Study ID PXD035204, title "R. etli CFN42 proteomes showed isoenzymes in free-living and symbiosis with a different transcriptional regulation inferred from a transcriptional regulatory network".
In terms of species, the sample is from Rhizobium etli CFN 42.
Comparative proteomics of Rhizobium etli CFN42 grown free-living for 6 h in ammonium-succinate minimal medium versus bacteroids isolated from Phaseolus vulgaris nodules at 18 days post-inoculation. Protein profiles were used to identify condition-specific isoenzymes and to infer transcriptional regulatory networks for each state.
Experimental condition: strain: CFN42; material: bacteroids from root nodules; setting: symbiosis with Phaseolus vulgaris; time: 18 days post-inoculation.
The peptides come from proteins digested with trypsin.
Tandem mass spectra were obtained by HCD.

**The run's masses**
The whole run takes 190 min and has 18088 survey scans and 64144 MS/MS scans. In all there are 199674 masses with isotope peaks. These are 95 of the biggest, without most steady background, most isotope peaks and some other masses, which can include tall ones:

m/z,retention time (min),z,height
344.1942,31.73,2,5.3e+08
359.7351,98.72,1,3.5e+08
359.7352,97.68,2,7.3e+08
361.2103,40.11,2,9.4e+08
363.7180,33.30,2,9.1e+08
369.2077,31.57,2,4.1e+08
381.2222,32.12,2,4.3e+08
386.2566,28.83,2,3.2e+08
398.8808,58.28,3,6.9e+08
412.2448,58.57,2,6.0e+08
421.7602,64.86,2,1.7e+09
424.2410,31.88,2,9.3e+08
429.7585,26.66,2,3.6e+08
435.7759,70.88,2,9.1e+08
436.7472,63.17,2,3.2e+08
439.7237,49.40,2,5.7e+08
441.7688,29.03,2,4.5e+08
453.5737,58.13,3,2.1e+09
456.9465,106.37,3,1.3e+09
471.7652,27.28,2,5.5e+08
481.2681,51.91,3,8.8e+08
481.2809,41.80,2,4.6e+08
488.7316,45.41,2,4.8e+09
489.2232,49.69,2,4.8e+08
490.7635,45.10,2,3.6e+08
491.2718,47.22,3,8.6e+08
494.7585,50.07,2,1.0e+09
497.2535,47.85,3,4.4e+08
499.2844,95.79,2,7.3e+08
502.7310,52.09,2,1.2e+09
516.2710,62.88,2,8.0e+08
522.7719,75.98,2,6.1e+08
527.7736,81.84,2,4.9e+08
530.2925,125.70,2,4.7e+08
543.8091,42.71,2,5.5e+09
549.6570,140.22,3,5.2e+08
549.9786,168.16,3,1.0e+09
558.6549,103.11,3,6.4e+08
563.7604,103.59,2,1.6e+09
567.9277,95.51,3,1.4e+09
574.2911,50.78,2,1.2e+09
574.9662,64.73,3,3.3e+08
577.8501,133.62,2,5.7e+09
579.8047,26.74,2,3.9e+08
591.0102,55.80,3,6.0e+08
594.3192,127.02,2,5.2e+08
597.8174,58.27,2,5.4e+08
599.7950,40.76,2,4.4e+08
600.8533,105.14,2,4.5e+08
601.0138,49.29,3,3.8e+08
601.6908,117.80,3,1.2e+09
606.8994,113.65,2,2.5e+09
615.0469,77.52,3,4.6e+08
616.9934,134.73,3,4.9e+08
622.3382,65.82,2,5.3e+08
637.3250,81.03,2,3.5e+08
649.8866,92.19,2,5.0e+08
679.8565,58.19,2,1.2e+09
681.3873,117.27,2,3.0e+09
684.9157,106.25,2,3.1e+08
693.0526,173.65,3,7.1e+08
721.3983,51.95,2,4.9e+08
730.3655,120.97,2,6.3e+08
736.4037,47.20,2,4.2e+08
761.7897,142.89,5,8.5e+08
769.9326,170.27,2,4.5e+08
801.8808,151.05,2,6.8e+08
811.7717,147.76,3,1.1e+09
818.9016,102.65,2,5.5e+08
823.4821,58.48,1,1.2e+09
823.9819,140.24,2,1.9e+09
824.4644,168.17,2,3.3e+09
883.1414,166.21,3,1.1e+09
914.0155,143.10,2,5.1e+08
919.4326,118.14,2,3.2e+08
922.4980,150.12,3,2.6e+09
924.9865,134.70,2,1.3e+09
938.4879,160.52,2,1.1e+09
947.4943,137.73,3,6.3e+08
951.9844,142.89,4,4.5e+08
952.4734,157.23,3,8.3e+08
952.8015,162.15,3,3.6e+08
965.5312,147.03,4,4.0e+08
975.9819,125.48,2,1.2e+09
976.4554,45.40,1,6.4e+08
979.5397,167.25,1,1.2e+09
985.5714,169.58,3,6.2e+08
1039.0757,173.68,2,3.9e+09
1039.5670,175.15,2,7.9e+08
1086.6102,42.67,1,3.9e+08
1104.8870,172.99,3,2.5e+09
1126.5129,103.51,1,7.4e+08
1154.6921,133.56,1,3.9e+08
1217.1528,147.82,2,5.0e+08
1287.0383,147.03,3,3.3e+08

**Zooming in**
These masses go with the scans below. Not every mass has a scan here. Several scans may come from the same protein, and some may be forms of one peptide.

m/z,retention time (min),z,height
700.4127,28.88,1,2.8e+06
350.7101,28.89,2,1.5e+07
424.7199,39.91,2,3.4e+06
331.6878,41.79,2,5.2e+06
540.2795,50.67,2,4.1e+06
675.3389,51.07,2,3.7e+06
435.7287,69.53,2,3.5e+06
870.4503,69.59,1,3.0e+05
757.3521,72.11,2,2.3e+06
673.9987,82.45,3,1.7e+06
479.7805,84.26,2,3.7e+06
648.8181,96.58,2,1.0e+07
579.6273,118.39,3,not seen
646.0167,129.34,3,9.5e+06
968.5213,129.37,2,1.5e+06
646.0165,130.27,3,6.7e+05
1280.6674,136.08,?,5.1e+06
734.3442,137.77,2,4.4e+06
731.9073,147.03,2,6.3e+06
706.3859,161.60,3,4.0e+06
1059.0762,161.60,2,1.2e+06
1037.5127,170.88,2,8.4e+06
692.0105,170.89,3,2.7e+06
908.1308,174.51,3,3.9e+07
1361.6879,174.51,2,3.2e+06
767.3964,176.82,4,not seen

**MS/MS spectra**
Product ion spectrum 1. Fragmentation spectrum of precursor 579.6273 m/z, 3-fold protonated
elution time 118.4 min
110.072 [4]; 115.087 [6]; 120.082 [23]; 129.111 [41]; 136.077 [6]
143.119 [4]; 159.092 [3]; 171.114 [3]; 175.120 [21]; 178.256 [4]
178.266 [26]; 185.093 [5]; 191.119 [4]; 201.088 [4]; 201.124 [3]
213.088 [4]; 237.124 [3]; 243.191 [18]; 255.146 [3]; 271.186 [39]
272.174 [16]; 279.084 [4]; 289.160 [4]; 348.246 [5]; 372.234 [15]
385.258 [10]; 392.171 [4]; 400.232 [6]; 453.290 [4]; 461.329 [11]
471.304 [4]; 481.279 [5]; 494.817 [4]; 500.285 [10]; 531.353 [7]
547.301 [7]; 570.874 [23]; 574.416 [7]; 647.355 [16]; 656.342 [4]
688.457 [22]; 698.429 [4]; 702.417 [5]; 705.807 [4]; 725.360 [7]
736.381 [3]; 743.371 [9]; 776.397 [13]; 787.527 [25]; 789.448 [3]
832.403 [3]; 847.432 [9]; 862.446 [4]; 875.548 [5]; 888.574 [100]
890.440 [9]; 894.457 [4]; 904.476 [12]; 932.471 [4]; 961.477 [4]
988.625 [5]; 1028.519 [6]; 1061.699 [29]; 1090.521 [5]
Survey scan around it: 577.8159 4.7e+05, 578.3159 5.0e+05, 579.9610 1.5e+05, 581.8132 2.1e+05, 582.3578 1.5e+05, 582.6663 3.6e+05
ID: LREGEASFAEFDLPR, confident
Fragment assignments: 175.120 is y_1+; 272.174 is y_2+; 385.258 is y_3+; 500.285 is y_4+; 647.355 is y_5+; 776.397 is y_6+; 847.432 is y_7+; 656.342 is b_6+; 743.371 is b_7+; 890.440 is b_8+; 961.477 is b_9+; 1090.521 is b_10+; 255.146 is y_2-NH3+; 191.119 is b_3-H2O++; 725.360 is b_7-H2O+; 862.446 is a_8+; 120.082 is imm F

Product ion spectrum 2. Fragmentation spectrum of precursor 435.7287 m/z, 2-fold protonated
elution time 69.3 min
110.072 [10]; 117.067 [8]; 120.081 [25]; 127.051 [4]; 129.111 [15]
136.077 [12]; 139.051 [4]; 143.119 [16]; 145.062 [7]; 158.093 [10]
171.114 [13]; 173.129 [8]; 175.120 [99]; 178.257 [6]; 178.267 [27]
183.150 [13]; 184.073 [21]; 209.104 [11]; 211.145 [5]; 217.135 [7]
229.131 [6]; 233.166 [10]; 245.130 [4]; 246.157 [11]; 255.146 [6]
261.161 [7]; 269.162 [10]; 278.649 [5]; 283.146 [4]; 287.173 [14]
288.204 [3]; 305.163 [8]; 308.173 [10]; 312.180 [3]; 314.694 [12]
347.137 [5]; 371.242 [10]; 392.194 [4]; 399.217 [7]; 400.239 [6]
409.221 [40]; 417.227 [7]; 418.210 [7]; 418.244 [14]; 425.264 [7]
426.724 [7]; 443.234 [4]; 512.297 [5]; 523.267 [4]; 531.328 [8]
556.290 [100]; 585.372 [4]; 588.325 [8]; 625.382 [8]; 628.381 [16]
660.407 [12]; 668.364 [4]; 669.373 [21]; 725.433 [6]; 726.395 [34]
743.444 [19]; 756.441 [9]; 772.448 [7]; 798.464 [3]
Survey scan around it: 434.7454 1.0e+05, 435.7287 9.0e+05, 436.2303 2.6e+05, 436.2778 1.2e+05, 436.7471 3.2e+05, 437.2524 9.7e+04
ID: GSGLFYAR, confident
Fragment assignments: 175.120 is y_1+; 246.157 is y_2+; 409.221 is y_3+; 556.290 is y_4+; 278.649 is y_4++; 669.373 is y_5+; 726.395 is y_6+; 145.062 is b_2+; 158.093 is y_1-NH3+; 229.131 is y_2-NH3+; 392.194 is y_3-NH3+; 127.051 is b_2-H2O+; 184.073 is b_3-H2O+; 117.067 is a_2+; 426.724 is prec-H2O++; 143.119 is internal GL-CO; 171.114 is internal GL; 233.166 is internal LF-CO; 261.161 is internal LF; 120.081 is imm F; 136.077 is imm Y

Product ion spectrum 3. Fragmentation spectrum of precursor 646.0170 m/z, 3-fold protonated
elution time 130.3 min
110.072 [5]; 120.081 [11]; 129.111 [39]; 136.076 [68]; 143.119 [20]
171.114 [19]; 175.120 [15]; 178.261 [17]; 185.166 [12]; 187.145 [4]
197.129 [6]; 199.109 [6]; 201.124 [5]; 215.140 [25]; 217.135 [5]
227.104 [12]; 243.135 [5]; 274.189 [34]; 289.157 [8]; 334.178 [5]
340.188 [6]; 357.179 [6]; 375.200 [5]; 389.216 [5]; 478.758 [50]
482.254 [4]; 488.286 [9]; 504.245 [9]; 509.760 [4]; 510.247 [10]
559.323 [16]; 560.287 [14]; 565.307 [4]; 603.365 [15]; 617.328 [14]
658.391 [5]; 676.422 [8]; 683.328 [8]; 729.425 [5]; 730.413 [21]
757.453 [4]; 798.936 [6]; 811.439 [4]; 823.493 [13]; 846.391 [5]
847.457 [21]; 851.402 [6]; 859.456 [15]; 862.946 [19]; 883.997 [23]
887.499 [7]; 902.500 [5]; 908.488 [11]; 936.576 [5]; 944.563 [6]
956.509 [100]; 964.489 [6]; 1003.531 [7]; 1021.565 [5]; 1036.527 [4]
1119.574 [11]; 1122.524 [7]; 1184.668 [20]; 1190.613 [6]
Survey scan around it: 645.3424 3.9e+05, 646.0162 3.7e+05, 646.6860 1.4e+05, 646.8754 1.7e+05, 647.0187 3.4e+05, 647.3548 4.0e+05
ID: ELPFAGHPTVGTAVALAER, confident
Fragment assignments: 175.120 is y_1+; 375.200 is y_3+; 488.286 is y_4+; 559.323 is y_5+; 658.391 is y_6+; 729.425 is y_7+; 887.499 is y_9+; 1184.668 is y_12+; 798.936 is y_16++; 847.457 is y_17++; 565.307 is y_17+++; 243.135 is b_2+; 340.188 is b_3+; 215.140 is a_2+; 110.072 is imm H; 120.081 is imm F
Likely co-fragmented peptide: VAYPELLDDVR (2+), giving 171.114 is b_2+; 274.189 is y_2+; 334.178 is b_3+; 389.216 is y_3+; 504.245 is y_4+; 617.328 is y_5+; 730.413 is y_6+; 859.456 is y_7+; 956.509 is y_8+; 1119.574 is y_9+; 1190.613 is y_10+

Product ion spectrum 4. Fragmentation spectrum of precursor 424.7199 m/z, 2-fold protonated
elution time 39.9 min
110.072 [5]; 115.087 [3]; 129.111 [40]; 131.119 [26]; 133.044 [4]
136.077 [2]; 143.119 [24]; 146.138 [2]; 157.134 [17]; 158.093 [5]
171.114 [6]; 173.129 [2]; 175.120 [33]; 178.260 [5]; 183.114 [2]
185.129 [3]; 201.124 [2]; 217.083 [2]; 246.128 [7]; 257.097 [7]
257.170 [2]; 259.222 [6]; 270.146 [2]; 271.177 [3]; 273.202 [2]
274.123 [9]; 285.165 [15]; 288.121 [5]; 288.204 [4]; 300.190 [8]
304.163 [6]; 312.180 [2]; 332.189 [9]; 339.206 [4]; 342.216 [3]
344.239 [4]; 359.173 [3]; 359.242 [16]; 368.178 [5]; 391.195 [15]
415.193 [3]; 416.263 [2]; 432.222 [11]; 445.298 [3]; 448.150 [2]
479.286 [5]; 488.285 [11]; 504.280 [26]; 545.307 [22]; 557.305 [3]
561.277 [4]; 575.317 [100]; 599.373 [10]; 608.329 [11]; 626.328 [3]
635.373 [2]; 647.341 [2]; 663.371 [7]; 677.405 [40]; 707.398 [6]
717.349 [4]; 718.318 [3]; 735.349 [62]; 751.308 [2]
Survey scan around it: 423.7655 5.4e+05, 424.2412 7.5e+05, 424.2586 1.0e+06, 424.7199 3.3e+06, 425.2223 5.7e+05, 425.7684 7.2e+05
ID: LC[+57.0215]SEALR, confident
Fragment assignments: 175.120 is y_1+; 288.204 is y_2+; 359.242 is y_3+; 488.285 is y_4+; 575.317 is y_5+; 735.349 is y_6+; 368.178 is y_6++; 274.123 is b_2+; 158.093 is y_1-NH3+; 271.177 is y_2-NH3+; 342.216 is y_3-NH3+; 557.305 is y_5-H2O+; 718.318 is y_6-NH3+; 359.173 is y_6-H2O++; 246.128 is a_2+; 157.134 is internal AL-CO; 185.129 is internal AL; 217.083 is internal SE; 288.121 is internal SEA; 448.150 is internal C[+57.0215]SEA; 133.044 is imm C(cam)

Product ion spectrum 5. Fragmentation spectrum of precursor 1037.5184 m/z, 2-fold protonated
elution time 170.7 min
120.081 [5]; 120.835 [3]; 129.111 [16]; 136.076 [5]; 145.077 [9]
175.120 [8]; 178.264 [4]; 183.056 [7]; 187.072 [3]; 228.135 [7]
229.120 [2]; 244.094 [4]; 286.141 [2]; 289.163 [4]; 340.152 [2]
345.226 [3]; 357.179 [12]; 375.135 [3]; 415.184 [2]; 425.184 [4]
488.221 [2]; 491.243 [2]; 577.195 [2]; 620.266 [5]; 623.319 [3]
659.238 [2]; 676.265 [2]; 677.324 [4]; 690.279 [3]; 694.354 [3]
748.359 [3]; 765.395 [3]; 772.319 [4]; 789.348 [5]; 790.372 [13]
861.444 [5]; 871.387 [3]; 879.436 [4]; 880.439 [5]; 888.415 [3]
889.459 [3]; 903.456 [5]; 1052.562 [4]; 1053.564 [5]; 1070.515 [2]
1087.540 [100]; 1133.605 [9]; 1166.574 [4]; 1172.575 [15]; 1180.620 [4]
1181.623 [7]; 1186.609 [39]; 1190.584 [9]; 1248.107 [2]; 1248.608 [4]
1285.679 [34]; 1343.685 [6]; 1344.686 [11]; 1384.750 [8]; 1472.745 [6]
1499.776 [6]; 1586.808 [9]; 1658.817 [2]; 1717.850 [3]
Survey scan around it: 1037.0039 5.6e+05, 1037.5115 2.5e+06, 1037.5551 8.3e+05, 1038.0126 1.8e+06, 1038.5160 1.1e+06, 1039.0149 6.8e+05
ID: LNEMSDVVVPELAWQMGR, fairly confident
Fragment assignments: 175.120 is y_1+; 491.243 is y_4+; 677.324 is y_5+; 748.359 is y_6+; 861.444 is y_7+; 1087.540 is y_9+; 1186.609 is y_10+; 1285.679 is y_11+; 1384.750 is y_12+; 1499.776 is y_13+; 1586.808 is y_14+; 1717.850 is y_15+; 228.135 is b_2+; 357.179 is b_3+; 488.221 is b_4+; 690.279 is b_6+; 789.348 is b_7+; 888.415 is b_8+; 1070.515 is y_9-NH3+; 340.152 is b_3-NH3+; 772.319 is b_7-NH3+; 871.387 is b_8-NH3+; 244.094 is internal NE; 375.135 is internal NEM

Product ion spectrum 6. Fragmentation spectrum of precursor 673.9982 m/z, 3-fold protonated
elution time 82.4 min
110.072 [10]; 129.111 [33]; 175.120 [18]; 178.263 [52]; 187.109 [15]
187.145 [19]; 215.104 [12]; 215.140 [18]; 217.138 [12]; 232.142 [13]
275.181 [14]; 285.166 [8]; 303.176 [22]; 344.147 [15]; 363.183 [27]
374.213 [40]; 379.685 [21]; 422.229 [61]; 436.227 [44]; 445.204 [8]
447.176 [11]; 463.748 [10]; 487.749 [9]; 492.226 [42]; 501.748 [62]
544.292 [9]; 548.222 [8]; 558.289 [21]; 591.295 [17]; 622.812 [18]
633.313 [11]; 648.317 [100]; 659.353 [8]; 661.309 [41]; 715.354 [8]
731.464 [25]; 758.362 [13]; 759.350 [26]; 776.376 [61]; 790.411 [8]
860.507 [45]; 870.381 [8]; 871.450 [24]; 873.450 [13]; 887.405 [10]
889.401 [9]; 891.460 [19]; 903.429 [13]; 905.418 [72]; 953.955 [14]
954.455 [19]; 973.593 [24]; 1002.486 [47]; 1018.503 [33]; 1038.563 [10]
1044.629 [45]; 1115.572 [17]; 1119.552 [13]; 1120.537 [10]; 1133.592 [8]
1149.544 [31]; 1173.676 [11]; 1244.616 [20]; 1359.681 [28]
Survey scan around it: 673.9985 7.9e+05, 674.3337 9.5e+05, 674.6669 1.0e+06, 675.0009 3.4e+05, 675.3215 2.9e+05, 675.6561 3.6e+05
ID: LTDGHHPIMIEQGVEMGR, confident
Fragment assignments: 175.120 is y_1+; 232.142 is y_2+; 363.183 is y_3+; 492.226 is y_4+; 591.295 is y_5+; 648.317 is y_6+; 776.376 is y_7+; 905.418 is y_8+; 1018.503 is y_9+; 1149.544 is y_10+; 1359.681 is y_12+; 903.429 is y_16++; 953.955 is y_17++; 215.140 is b_2+; 661.309 is b_6+; 758.362 is b_7+; 379.685 is b_7++; 871.450 is b_8+; 436.227 is b_8++; 1002.486 is b_9+; 501.748 is b_9++; 1115.572 is b_10+; 558.289 is b_10++; 1244.616 is b_11+; 622.812 is b_11++; 715.354 is b_13++; 759.350 is y_7-NH3+; 887.405 is y_8-H2O+; 187.145 is a_2+; 633.313 is a_6+; 447.176 is internal DGHH; 110.072 is imm H; 954.455 is y_17++ 13C

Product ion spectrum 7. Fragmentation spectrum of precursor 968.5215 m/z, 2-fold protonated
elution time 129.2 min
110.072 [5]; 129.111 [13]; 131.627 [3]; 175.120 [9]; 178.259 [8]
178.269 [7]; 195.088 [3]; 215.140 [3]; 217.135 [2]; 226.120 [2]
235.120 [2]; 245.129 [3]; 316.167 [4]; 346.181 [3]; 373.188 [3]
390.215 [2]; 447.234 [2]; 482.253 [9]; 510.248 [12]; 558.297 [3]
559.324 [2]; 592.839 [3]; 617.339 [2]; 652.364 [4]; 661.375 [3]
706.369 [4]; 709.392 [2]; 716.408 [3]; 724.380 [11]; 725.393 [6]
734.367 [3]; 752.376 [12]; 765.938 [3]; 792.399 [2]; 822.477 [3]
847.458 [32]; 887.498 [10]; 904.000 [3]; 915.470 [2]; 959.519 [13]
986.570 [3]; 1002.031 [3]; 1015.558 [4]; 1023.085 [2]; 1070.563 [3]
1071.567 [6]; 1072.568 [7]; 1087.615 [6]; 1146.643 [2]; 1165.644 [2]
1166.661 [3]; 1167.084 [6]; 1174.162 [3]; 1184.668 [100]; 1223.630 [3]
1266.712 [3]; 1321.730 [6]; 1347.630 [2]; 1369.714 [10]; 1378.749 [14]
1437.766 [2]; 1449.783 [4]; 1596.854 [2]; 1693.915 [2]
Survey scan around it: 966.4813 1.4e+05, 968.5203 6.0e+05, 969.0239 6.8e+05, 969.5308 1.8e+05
The same neutral mass as scan 3, at another charge. Recurring here: scan 3's y_1+, y_5+, y_9+, y_12+ and y_17++.
ID: ELPFAGHPTVGTAVALAER, confident
Fragment assignments: 175.120 is y_1+; 559.324 is y_5+; 887.498 is y_9+; 986.570 is y_10+; 1087.615 is y_11+; 1184.668 is y_12+; 592.839 is y_12++; 1321.730 is y_13+; 1378.749 is y_14+; 1449.783 is y_15+; 725.393 is y_15++; 1596.854 is y_16+; 1693.915 is y_17+; 847.458 is y_17++; 904.000 is y_18++; 558.297 is b_5+; 752.376 is b_7+; 1166.661 is y_12-H2O+; 652.364 is y_13-H2O++; 734.367 is b_7-H2O+; 215.140 is a_2+; 724.380 is a_7+; 959.519 is prec-H2O++; 195.088 is internal GH; 217.135 is internal PF-CO; 235.120 is internal HP; 245.129 is internal PF; 316.167 is internal PFA; 373.188 is internal PFAG; 510.248 is internal PFAGH; 110.072 is imm H

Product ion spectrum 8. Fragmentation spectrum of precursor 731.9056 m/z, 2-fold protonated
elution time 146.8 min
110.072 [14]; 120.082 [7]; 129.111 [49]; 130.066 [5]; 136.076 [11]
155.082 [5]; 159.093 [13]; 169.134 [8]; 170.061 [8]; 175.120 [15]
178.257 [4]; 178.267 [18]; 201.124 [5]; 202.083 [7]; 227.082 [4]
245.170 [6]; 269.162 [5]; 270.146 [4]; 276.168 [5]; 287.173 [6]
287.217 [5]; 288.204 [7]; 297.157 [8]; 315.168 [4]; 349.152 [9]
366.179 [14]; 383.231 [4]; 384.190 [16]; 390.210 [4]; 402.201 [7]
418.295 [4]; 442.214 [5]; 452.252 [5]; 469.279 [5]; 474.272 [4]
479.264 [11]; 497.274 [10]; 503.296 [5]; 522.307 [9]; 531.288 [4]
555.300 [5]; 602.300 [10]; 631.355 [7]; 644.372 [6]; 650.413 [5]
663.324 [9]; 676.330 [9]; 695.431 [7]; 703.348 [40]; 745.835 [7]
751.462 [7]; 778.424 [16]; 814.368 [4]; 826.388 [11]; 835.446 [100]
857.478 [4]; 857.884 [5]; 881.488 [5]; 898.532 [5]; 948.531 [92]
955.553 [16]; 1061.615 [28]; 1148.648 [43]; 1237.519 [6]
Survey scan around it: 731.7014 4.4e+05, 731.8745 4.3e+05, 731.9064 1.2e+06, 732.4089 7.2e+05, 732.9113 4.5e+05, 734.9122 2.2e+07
ID: GGSLSIIGFQNLTR, confident
Fragment assignments: 175.120 is y_1+; 276.168 is y_2+; 503.296 is y_4+; 631.355 is y_5+; 778.424 is y_6+; 835.446 is y_7+; 948.531 is y_8+; 1061.615 is y_9+; 1148.648 is y_10+; 202.083 is b_3+; 315.168 is b_4+; 402.201 is b_5+; 522.307 is y_9-H2O++; 297.157 is b_4-H2O+; 384.190 is b_5-H2O+; 497.274 is b_6-H2O+; 287.173 is a_4+; 201.124 is internal SL; 120.082 is imm F

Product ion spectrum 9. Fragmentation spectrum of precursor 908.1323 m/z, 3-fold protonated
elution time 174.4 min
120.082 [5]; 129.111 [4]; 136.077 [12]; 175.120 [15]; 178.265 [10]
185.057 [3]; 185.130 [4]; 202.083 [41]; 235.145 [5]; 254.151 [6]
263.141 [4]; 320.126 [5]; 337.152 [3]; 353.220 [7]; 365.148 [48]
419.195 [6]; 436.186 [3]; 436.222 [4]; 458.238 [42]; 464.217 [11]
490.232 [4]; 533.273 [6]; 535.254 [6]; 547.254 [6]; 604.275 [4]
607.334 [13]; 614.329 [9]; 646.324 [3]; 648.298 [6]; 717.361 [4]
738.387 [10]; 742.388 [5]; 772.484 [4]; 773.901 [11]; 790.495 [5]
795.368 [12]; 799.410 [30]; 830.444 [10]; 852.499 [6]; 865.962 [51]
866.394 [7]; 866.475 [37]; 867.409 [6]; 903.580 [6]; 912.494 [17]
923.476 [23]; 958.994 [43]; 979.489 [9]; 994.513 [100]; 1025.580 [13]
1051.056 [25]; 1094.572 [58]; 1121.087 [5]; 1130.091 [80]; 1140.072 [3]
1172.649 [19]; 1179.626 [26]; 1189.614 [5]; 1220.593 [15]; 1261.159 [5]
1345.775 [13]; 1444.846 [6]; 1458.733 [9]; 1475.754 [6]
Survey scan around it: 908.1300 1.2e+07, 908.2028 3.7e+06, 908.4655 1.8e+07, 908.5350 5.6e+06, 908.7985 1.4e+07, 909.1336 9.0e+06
ID: SNYVASIAADALAPLVVEESDRFER, confident
Fragment assignments: 175.120 is y_1+; 607.334 is y_4+; 1475.754 is y_12+; 738.387 is y_12++; 773.901 is y_13++; 830.444 is y_14++; 865.962 is y_15++; 923.476 is y_16++; 958.994 is y_17++; 994.513 is y_18++; 1051.056 is y_19++; 1094.572 is y_20++; 1130.091 is y_21++; 1179.626 is y_22++; 1261.159 is y_23++; 202.083 is b_2+; 365.148 is b_3+; 464.217 is b_4+; 535.254 is b_5+; 1458.733 is y_12-NH3+; 1121.087 is y_21-H2O++; 185.057 is b_2-NH3+; 604.275 is b_6-H2O+; 717.361 is b_7-H2O+; 337.152 is a_3+; 436.222 is a_4+; 185.130 is internal IA; 235.145 is internal YV-CO; 263.141 is internal YV; 353.220 is internal ALAP; 120.082 is imm F; 136.077 is imm Y

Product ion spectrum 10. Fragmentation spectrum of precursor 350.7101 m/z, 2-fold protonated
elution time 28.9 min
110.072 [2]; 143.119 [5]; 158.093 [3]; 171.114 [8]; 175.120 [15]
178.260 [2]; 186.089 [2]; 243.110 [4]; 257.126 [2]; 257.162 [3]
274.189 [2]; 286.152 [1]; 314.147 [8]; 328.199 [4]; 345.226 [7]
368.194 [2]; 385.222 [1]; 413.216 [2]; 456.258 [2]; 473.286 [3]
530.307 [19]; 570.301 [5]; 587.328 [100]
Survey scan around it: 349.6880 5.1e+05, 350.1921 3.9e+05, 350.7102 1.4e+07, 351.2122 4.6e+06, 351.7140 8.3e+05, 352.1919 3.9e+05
ID: IGGQAVR, confident
Fragment assignments: 175.120 is y_1+; 274.189 is y_2+; 345.226 is y_3+; 473.286 is y_4+; 530.307 is y_5+; 587.328 is y_6+; 171.114 is b_2+; 158.093 is y_1-NH3+; 257.162 is y_2-NH3+; 328.199 is y_3-NH3+; 456.258 is y_4-NH3+; 570.301 is y_6-NH3+; 143.119 is a_2+; 186.089 is internal GQ; 243.110 is internal GGQ; 257.126 is internal GQA; 314.147 is internal GGQA

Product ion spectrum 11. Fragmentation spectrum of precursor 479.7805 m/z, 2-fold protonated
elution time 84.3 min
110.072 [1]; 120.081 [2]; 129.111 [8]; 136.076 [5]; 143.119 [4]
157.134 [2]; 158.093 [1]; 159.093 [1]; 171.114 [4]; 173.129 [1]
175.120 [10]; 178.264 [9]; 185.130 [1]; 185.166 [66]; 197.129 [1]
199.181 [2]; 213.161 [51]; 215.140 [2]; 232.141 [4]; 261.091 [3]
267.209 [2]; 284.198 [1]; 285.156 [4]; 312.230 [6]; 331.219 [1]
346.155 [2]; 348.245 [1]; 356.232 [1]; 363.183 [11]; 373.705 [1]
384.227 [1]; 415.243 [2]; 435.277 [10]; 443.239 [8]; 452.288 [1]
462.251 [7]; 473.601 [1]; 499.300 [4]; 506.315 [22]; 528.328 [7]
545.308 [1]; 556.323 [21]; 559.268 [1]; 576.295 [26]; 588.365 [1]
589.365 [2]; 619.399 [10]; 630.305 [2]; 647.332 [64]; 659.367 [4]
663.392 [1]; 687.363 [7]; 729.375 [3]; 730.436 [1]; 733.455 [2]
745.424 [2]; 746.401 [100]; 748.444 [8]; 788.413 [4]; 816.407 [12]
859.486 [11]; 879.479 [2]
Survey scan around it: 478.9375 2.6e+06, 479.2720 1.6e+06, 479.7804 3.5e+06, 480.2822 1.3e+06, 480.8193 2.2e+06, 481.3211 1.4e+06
ID: VLVANVMGR, confident
Fragment assignments: 175.120 is y_1+; 232.141 is y_2+; 363.183 is y_3+; 462.251 is y_4+; 576.295 is y_5+; 647.332 is y_6+; 746.401 is y_7+; 373.705 is y_7++; 859.486 is y_8+; 213.161 is b_2+; 312.230 is b_3+; 158.093 is y_1-NH3+; 346.155 is y_3-NH3+; 559.268 is y_5-NH3+; 630.305 is y_6-NH3+; 729.375 is y_7-NH3+; 185.166 is a_2+; 143.119 is internal VA-CO; 171.114 is internal VA; 284.198 is internal LVA; 285.156 is internal VAN; 384.227 is internal VANV

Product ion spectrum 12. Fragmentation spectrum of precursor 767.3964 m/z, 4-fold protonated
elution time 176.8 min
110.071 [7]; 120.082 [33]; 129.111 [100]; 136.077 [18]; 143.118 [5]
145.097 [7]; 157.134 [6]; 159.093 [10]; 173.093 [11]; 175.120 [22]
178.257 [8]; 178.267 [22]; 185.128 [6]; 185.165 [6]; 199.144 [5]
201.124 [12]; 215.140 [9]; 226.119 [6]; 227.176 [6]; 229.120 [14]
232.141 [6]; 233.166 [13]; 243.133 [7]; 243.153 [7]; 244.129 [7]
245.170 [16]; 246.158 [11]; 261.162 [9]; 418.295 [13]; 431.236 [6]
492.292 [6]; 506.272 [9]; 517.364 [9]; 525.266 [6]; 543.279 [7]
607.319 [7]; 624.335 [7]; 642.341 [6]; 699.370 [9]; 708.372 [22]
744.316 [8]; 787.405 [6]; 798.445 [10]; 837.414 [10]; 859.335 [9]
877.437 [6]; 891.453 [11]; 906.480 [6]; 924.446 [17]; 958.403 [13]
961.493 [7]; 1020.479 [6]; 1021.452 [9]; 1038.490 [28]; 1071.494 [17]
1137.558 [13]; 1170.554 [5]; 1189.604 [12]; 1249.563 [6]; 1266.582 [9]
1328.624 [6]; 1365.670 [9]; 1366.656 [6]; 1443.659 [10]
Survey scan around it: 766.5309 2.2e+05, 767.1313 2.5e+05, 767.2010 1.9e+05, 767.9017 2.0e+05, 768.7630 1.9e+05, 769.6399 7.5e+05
ID: unknown

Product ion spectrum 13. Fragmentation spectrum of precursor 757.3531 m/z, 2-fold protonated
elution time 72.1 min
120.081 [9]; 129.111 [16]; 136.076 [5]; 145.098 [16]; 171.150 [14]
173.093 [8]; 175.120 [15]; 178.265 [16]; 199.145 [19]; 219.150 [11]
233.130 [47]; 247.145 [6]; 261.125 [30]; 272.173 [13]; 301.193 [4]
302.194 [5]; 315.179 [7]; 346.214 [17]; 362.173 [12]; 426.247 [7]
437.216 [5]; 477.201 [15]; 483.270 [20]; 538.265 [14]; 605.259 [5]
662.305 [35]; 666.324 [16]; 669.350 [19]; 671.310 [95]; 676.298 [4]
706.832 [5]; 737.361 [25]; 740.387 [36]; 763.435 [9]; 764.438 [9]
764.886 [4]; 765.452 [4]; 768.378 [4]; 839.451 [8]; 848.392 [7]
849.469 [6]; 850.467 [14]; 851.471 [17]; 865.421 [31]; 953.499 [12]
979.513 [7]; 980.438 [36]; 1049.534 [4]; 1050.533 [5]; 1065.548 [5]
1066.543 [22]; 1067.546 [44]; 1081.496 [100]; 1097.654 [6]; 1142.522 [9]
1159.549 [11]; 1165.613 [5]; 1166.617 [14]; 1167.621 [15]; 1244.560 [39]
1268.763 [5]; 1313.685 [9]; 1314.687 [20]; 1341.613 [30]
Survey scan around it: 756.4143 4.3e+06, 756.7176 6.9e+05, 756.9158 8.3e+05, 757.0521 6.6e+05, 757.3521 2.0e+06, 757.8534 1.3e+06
ID: TAPYTDQAQTFDR, confident
Fragment assignments: 175.120 is y_1+; 437.216 is y_3+; 538.265 is y_4+; 666.324 is y_5+; 737.361 is y_6+; 865.421 is y_7+; 1081.496 is y_9+; 1244.560 is y_10+; 1341.613 is y_11+; 671.310 is y_11++; 706.832 is y_12++; 173.093 is b_2+; 662.305 is y_11-H2O++; 145.098 is a_2+; 233.130 is internal PY-CO; 261.125 is internal PY; 362.173 is internal PYT; 477.201 is internal PYTD; 605.259 is internal PYTDQ; 676.298 is internal PYTDQA; 120.081 is imm F; 136.076 is imm Y

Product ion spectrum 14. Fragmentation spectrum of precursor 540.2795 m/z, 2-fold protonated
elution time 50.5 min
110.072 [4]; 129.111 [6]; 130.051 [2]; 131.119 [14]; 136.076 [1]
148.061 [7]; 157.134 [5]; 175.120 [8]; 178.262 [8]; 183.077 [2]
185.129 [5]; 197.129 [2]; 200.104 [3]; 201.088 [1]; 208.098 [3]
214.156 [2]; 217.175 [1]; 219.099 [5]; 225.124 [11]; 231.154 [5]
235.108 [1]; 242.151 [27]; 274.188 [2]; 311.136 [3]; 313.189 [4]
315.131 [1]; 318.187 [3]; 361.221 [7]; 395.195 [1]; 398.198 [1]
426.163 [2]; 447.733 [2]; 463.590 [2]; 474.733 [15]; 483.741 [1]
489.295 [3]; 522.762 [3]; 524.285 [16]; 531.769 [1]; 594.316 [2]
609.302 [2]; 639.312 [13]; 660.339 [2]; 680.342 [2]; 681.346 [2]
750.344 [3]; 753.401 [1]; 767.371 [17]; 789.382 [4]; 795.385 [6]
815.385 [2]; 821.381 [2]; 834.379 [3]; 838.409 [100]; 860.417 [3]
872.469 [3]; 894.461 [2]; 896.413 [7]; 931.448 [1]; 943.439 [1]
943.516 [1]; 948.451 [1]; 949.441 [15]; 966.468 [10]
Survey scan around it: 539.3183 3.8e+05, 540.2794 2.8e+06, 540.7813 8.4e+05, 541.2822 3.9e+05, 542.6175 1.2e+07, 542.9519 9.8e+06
ID: IQAQDYSVR, confident
Fragment assignments: 175.120 is y_1+; 274.188 is y_2+; 361.221 is y_3+; 524.285 is y_4+; 639.312 is y_5+; 767.371 is y_6+; 838.409 is y_7+; 966.468 is y_8+; 483.741 is y_8++; 242.151 is b_2+; 313.189 is b_3+; 750.344 is y_6-NH3+; 821.381 is y_7-NH3+; 948.451 is y_8-H2O+; 949.441 is y_8-NH3+; 474.733 is y_8-H2O++; 225.124 is b_2-NH3+; 214.156 is a_2+; 531.769 is prec-NH3++; 200.104 is internal QA; 315.131 is internal AQD; 136.076 is imm Y

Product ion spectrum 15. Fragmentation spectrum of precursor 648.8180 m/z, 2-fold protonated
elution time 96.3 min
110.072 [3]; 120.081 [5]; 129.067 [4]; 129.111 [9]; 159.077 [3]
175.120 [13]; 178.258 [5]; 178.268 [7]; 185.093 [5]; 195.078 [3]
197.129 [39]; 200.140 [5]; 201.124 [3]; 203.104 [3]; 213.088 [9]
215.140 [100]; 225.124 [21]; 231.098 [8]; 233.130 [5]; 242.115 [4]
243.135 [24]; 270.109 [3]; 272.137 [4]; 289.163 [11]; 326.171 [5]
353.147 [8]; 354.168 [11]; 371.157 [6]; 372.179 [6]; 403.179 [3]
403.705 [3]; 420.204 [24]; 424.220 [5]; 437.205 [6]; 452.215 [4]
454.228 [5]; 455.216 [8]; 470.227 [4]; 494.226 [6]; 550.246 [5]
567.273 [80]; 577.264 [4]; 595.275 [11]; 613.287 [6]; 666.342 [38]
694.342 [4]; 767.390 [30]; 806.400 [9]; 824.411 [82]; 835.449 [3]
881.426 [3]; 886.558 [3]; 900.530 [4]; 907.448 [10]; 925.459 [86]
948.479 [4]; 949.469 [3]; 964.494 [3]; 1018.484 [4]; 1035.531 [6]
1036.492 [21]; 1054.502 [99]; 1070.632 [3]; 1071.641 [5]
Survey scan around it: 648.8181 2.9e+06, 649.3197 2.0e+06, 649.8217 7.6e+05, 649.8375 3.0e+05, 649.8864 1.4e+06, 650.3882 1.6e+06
ID: EIETGTVFMNR, confident
Fragment assignments: 175.120 is y_1+; 289.163 is y_2+; 420.204 is y_3+; 567.273 is y_4+; 666.342 is y_5+; 767.390 is y_6+; 824.411 is y_7+; 925.459 is y_8+; 1054.502 is y_9+; 243.135 is b_2+; 372.179 is b_3+; 272.137 is y_2-NH3+; 403.179 is y_3-NH3+; 550.246 is y_4-NH3+; 806.400 is y_7-H2O+; 403.705 is y_7-H2O++; 907.448 is y_8-H2O+; 454.228 is y_8-H2O++; 1036.492 is y_9-H2O+; 225.124 is b_2-H2O+; 354.168 is b_3-H2O+; 455.216 is b_4-H2O+; 613.287 is b_6-H2O+; 215.140 is a_2+; 159.077 is internal TG; 201.124 is internal TV; 203.104 is internal ET-CO; 213.088 is internal ET-H2O; 231.098 is internal ET; 120.081 is imm F

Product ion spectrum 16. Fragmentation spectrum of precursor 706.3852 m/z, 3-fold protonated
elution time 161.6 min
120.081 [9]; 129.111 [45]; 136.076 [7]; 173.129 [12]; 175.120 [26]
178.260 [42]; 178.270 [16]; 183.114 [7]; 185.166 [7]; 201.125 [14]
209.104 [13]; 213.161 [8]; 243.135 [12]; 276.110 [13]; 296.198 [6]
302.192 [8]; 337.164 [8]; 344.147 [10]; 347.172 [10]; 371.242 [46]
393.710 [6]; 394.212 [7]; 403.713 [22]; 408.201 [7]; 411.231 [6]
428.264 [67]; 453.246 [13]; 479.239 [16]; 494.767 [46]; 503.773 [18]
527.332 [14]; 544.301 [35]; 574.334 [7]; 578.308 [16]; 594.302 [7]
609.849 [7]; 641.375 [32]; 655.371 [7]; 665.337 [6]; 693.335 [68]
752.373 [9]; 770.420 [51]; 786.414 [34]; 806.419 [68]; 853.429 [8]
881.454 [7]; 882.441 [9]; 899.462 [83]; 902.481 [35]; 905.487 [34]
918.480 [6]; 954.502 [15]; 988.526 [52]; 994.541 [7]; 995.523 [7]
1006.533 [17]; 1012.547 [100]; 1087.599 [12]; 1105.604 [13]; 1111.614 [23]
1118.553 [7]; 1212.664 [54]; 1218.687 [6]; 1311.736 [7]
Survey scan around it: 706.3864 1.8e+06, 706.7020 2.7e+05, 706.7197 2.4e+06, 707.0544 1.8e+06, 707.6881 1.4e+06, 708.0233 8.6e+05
ID: AHGAAAVDLVTVLEENVGPVR, confident
Fragment assignments: 175.120 is y_1+; 371.242 is y_3+; 428.264 is y_4+; 527.332 is y_5+; 641.375 is y_6+; 770.420 is y_7+; 899.462 is y_8+; 1012.547 is y_9+; 1111.614 is y_10+; 1212.664 is y_11+; 1311.736 is y_12+; 209.104 is b_2+; 337.164 is b_4+; 408.201 is b_5+; 479.239 is b_6+; 578.308 is b_7+; 693.335 is b_8+; 347.172 is b_8++; 806.419 is b_9+; 403.713 is b_9++; 905.487 is b_10+; 453.246 is b_10++; 1006.533 is b_11+; 503.773 is b_11++; 1105.604 is b_12+; 1218.687 is b_13+; 609.849 is b_13++; 881.454 is y_8-H2O+; 882.441 is y_8-NH3+; 994.541 is y_9-H2O+; 995.523 is y_9-NH3+; 988.526 is b_11-H2O+; 494.767 is b_11-H2O++; 1087.599 is b_12-H2O+; 544.301 is b_12-H2O++; 665.337 is a_8+; 173.129 is internal VT-CO; 183.114 is internal VT-H2O; 185.166 is internal LV-CO; 201.125 is internal VT; 213.161 is internal LV; 243.135 is internal LE

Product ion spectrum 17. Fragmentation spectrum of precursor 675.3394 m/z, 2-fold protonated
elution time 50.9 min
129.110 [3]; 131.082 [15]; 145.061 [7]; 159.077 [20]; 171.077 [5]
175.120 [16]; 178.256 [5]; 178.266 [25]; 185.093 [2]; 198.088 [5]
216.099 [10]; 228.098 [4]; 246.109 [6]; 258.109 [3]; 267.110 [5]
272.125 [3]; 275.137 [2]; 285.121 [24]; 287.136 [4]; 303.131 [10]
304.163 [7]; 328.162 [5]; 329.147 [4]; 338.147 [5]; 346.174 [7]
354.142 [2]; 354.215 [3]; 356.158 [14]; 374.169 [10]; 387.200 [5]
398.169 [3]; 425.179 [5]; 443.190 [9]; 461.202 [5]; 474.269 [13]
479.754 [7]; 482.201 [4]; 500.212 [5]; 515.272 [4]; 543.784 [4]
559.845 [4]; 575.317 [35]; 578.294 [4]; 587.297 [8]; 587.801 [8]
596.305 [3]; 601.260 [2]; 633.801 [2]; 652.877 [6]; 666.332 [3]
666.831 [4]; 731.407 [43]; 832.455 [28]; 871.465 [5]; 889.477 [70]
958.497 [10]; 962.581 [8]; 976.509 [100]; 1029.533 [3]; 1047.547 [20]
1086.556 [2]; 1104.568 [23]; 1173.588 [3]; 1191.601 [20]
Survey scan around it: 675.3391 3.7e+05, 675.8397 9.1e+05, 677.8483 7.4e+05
ID: SASGASGTGVTGLER, confident
Fragment assignments: 175.120 is y_1+; 304.163 is y_2+; 474.269 is y_4+; 575.317 is y_5+; 731.407 is y_7+; 832.455 is y_8+; 889.477 is y_9+; 976.509 is y_10+; 1047.547 is y_11+; 1104.568 is y_12+; 1191.601 is y_13+; 596.305 is y_13++; 159.077 is b_2+; 246.109 is b_3+; 303.131 is b_4+; 374.169 is b_5+; 461.202 is b_6+; 287.136 is y_2-NH3+; 871.465 is y_9-H2O+; 958.497 is y_10-H2O+; 479.754 is y_10-H2O++; 1029.533 is y_11-H2O+; 515.272 is y_11-H2O++; 1086.556 is y_12-H2O+; 543.784 is y_12-H2O++; 1173.588 is y_13-H2O+; 587.297 is y_13-H2O++; 228.098 is b_3-H2O+; 285.121 is b_4-H2O+; 356.158 is b_5-H2O+; 443.190 is b_6-H2O+; 500.212 is b_7-H2O+; 601.260 is b_8-H2O+; 131.082 is a_2+; 275.137 is a_4+; 346.174 is a_5+; 666.332 is prec-H2O++; 666.831 is prec-NH3++; 145.061 is internal SG; 198.088 is internal ASG-H2O; 216.099 is internal ASG; 587.801 is y_13-H2O++ 13C

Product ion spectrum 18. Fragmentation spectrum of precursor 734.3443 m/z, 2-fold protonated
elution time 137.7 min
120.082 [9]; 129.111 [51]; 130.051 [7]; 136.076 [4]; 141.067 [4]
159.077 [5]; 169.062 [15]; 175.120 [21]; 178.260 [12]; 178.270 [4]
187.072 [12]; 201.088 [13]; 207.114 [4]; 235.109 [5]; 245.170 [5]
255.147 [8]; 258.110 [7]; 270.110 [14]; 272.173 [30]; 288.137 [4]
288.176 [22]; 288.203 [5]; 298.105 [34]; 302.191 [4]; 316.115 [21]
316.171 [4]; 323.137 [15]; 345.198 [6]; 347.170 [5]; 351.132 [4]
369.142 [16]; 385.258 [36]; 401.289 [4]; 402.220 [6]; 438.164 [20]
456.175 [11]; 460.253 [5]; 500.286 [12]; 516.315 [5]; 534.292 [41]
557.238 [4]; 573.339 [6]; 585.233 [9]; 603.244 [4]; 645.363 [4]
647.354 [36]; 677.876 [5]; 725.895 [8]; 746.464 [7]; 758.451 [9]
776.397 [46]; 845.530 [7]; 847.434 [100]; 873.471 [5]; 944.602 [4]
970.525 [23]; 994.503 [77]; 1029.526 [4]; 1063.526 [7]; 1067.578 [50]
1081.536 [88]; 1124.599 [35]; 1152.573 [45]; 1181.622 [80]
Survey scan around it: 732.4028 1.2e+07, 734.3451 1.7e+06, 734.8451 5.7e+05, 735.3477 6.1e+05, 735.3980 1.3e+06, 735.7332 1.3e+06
Compared with scan 1, the neutral mass is about 269.19 Da lighter. Shared peaks include scan 1's y_1+, y_2+, y_3+, y_4+, y_5+, y_6+ and y_7+.
ID: EGEASFAEFDLPR, confident
Fragment assignments: 175.120 is y_1+; 272.173 is y_2+; 385.258 is y_3+; 500.286 is y_4+; 647.354 is y_5+; 776.397 is y_6+; 847.434 is y_7+; 994.503 is y_8+; 1081.536 is y_9+; 1152.573 is y_10+; 187.072 is b_2+; 316.115 is b_3+; 255.147 is y_2-NH3+; 1063.526 is y_9-H2O+; 169.062 is b_2-H2O+; 298.105 is b_3-H2O+; 369.142 is b_4-H2O+; 456.175 is b_5-H2O+; 603.244 is b_6-H2O+; 159.077 is a_2+; 201.088 is internal EA; 207.114 is internal SF-CO; 235.109 is internal SF; 258.110 is internal GEA; 120.082 is imm F

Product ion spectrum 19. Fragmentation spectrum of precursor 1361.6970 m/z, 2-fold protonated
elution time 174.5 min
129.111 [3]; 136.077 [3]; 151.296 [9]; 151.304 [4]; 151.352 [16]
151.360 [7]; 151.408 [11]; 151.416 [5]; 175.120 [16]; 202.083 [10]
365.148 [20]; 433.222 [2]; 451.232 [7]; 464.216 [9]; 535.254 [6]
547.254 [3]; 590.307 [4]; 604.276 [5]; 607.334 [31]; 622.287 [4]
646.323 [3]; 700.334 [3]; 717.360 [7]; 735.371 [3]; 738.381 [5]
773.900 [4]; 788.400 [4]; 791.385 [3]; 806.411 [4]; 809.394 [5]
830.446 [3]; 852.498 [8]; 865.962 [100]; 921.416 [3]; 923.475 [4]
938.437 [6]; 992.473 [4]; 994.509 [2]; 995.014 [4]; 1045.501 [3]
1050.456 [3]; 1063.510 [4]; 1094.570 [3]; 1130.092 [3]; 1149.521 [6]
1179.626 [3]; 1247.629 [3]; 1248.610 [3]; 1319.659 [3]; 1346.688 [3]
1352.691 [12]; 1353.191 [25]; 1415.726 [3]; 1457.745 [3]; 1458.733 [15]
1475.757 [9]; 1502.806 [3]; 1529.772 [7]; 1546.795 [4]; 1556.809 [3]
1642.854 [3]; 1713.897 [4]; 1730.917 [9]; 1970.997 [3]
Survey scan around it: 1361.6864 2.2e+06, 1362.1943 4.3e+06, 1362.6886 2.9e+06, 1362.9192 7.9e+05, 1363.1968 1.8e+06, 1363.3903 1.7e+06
The same neutral mass as scan 9, in a different charge state and at about the same time. Shared peaks include that scan's y_13++, y_14++, y_15++, y_16++, y_18++, y_20++, y_21++ and y_22++.
ID: SNYVASIAADALAPLVVEESDRFER, confident
Fragment assignments: 175.120 is y_1+; 451.232 is y_3+; 607.334 is y_4+; 809.394 is y_6+; 938.437 is y_7+; 1475.757 is y_12+; 738.381 is y_12++; 1546.795 is y_13+; 773.900 is y_13++; 830.446 is y_14++; 1730.917 is y_15+; 865.962 is y_15++; 923.475 is y_16++; 994.509 is y_18++; 1094.570 is y_20++; 1130.092 is y_21++; 1179.626 is y_22++; 202.083 is b_2+; 365.148 is b_3+; 464.216 is b_4+; 535.254 is b_5+; 622.287 is b_6+; 735.371 is b_7+; 806.411 is b_8+; 992.473 is b_10+; 1063.510 is b_11+; 1247.629 is b_13+; 433.222 is y_3-H2O+; 590.307 is y_4-NH3+; 791.385 is y_6-H2O+; 921.416 is y_7-NH3+; 1050.456 is y_8-NH3+; 1149.521 is y_9-NH3+; 1458.733 is y_12-NH3+; 1529.772 is y_13-NH3+; 1642.854 is y_14-NH3+; 1713.897 is y_15-NH3+; 1970.997 is y_18-NH3+; 604.276 is b_6-H2O+; 717.360 is b_7-H2O+; 788.400 is b_8-H2O+; 1045.501 is b_11-H2O+; 1352.691 is prec-H2O++; 1353.191 is prec-NH3++; 136.077 is imm Y; 995.014 is y_18++ 13C

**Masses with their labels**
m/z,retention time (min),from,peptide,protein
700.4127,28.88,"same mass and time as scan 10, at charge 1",IGGQAVR,Phenazine antibiotic biosynthesis protein (Q2K6P6)
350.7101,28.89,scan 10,IGGQAVR,Phenazine antibiotic biosynthesis protein (Q2K6P6)
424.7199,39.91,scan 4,LC[+57.0215]SEALR,Transcriptional regulator protein (Q2K6W7)
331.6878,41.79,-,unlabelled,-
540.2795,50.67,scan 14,IQAQDYSVR,Transcriptional regulator protein (Q2K6W7)
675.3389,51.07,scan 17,SASGASGTGVTGLER,Transcriptional regulator protein (Q2K6W7)
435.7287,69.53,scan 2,GSGLFYAR,Hypothetical conserved protein (Q2K4K8)
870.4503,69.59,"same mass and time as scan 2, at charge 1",GSGLFYAR,Hypothetical conserved protein (Q2K4K8)
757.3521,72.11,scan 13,TAPYTDQAQTFDR,Transcriptional regulator protein (Q2K6W7)
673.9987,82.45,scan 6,LTDGHHPIMIEQGVEMGR,Phenazine antibiotic biosynthesis protein (Q2K6P6)
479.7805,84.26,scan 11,VLVANVMGR,Hypothetical conserved protein (Q2K4K8)
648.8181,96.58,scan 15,EIETGTVFMNR,Probable aldehyde dehydrogenase protein (Q2K683)
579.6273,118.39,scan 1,LREGEASFAEFDLPR,Phenazine antibiotic biosynthesis protein (Q2K6P6)
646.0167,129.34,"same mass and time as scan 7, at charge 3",ELPFAGHPTVGTAVALAER,Phenazine antibiotic biosynthesis protein (Q2K6P6)
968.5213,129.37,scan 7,ELPFAGHPTVGTAVALAER,Phenazine antibiotic biosynthesis protein (Q2K6P6)
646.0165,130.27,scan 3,ELPFAGHPTVGTAVALAER,Phenazine antibiotic biosynthesis protein (Q2K6P6)
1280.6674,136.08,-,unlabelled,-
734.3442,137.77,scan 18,EGEASFAEFDLPR,Phenazine antibiotic biosynthesis protein (Q2K6P6)
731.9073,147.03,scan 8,GGSLSIIGFQNLTR,Probable aldehyde dehydrogenase protein (Q2K683)
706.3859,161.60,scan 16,AHGAAAVDLVTVLEENVGPVR,Phenazine antibiotic biosynthesis protein (Q2K6P6)
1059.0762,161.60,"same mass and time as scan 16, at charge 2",AHGAAAVDLVTVLEENVGPVR,Phenazine antibiotic biosynthesis protein (Q2K6P6)
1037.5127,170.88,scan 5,LNEMSDVVVPELAWQMGR,Probable aldehyde dehydrogenase protein (Q2K683)
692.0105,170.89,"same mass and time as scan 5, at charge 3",LNEMSDVVVPELAWQMGR,Probable aldehyde dehydrogenase protein (Q2K683)
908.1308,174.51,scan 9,SNYVASIAADALAPLVVEESDRFER,Probable aldehyde dehydrogenase protein (Q2K683)
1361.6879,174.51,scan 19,SNYVASIAADALAPLVVEESDRFER,Probable aldehyde dehydrogenase protein (Q2K683)
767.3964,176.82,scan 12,unlabelled,-

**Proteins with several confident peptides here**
- Scans 1, 3, 6, 7, 10, 16 and 18: 6 peptides of Phenazine antibiotic biosynthesis protein (RHE_CH02720, Q2K6P6). These scans cover residues 70-109, 114-128, 252-269 and 289-295 of its 303 residues.
- Scans 2 and 11: 2 peptides of Hypothetical conserved protein (RHE_CH03472, Q2K4K8). These scans cover residues 91-98 and 103-111 of its 266 residues.
- Scans 4, 13, 14 and 17: 4 peptides of Transcriptional regulator protein (RHE_CH02648, Q2K6W7). These scans cover residues 197-209, 329-343, 470-478 and 741-747 of its 785 residues.
- Scans 5, 8, 9, 15 and 19: 4 peptides of Probable aldehyde dehydrogenase protein (RHE_CH02885, Q2K683). These scans cover residues 59-76, 91-115, 408-418 and 437-450 of its 461 residues.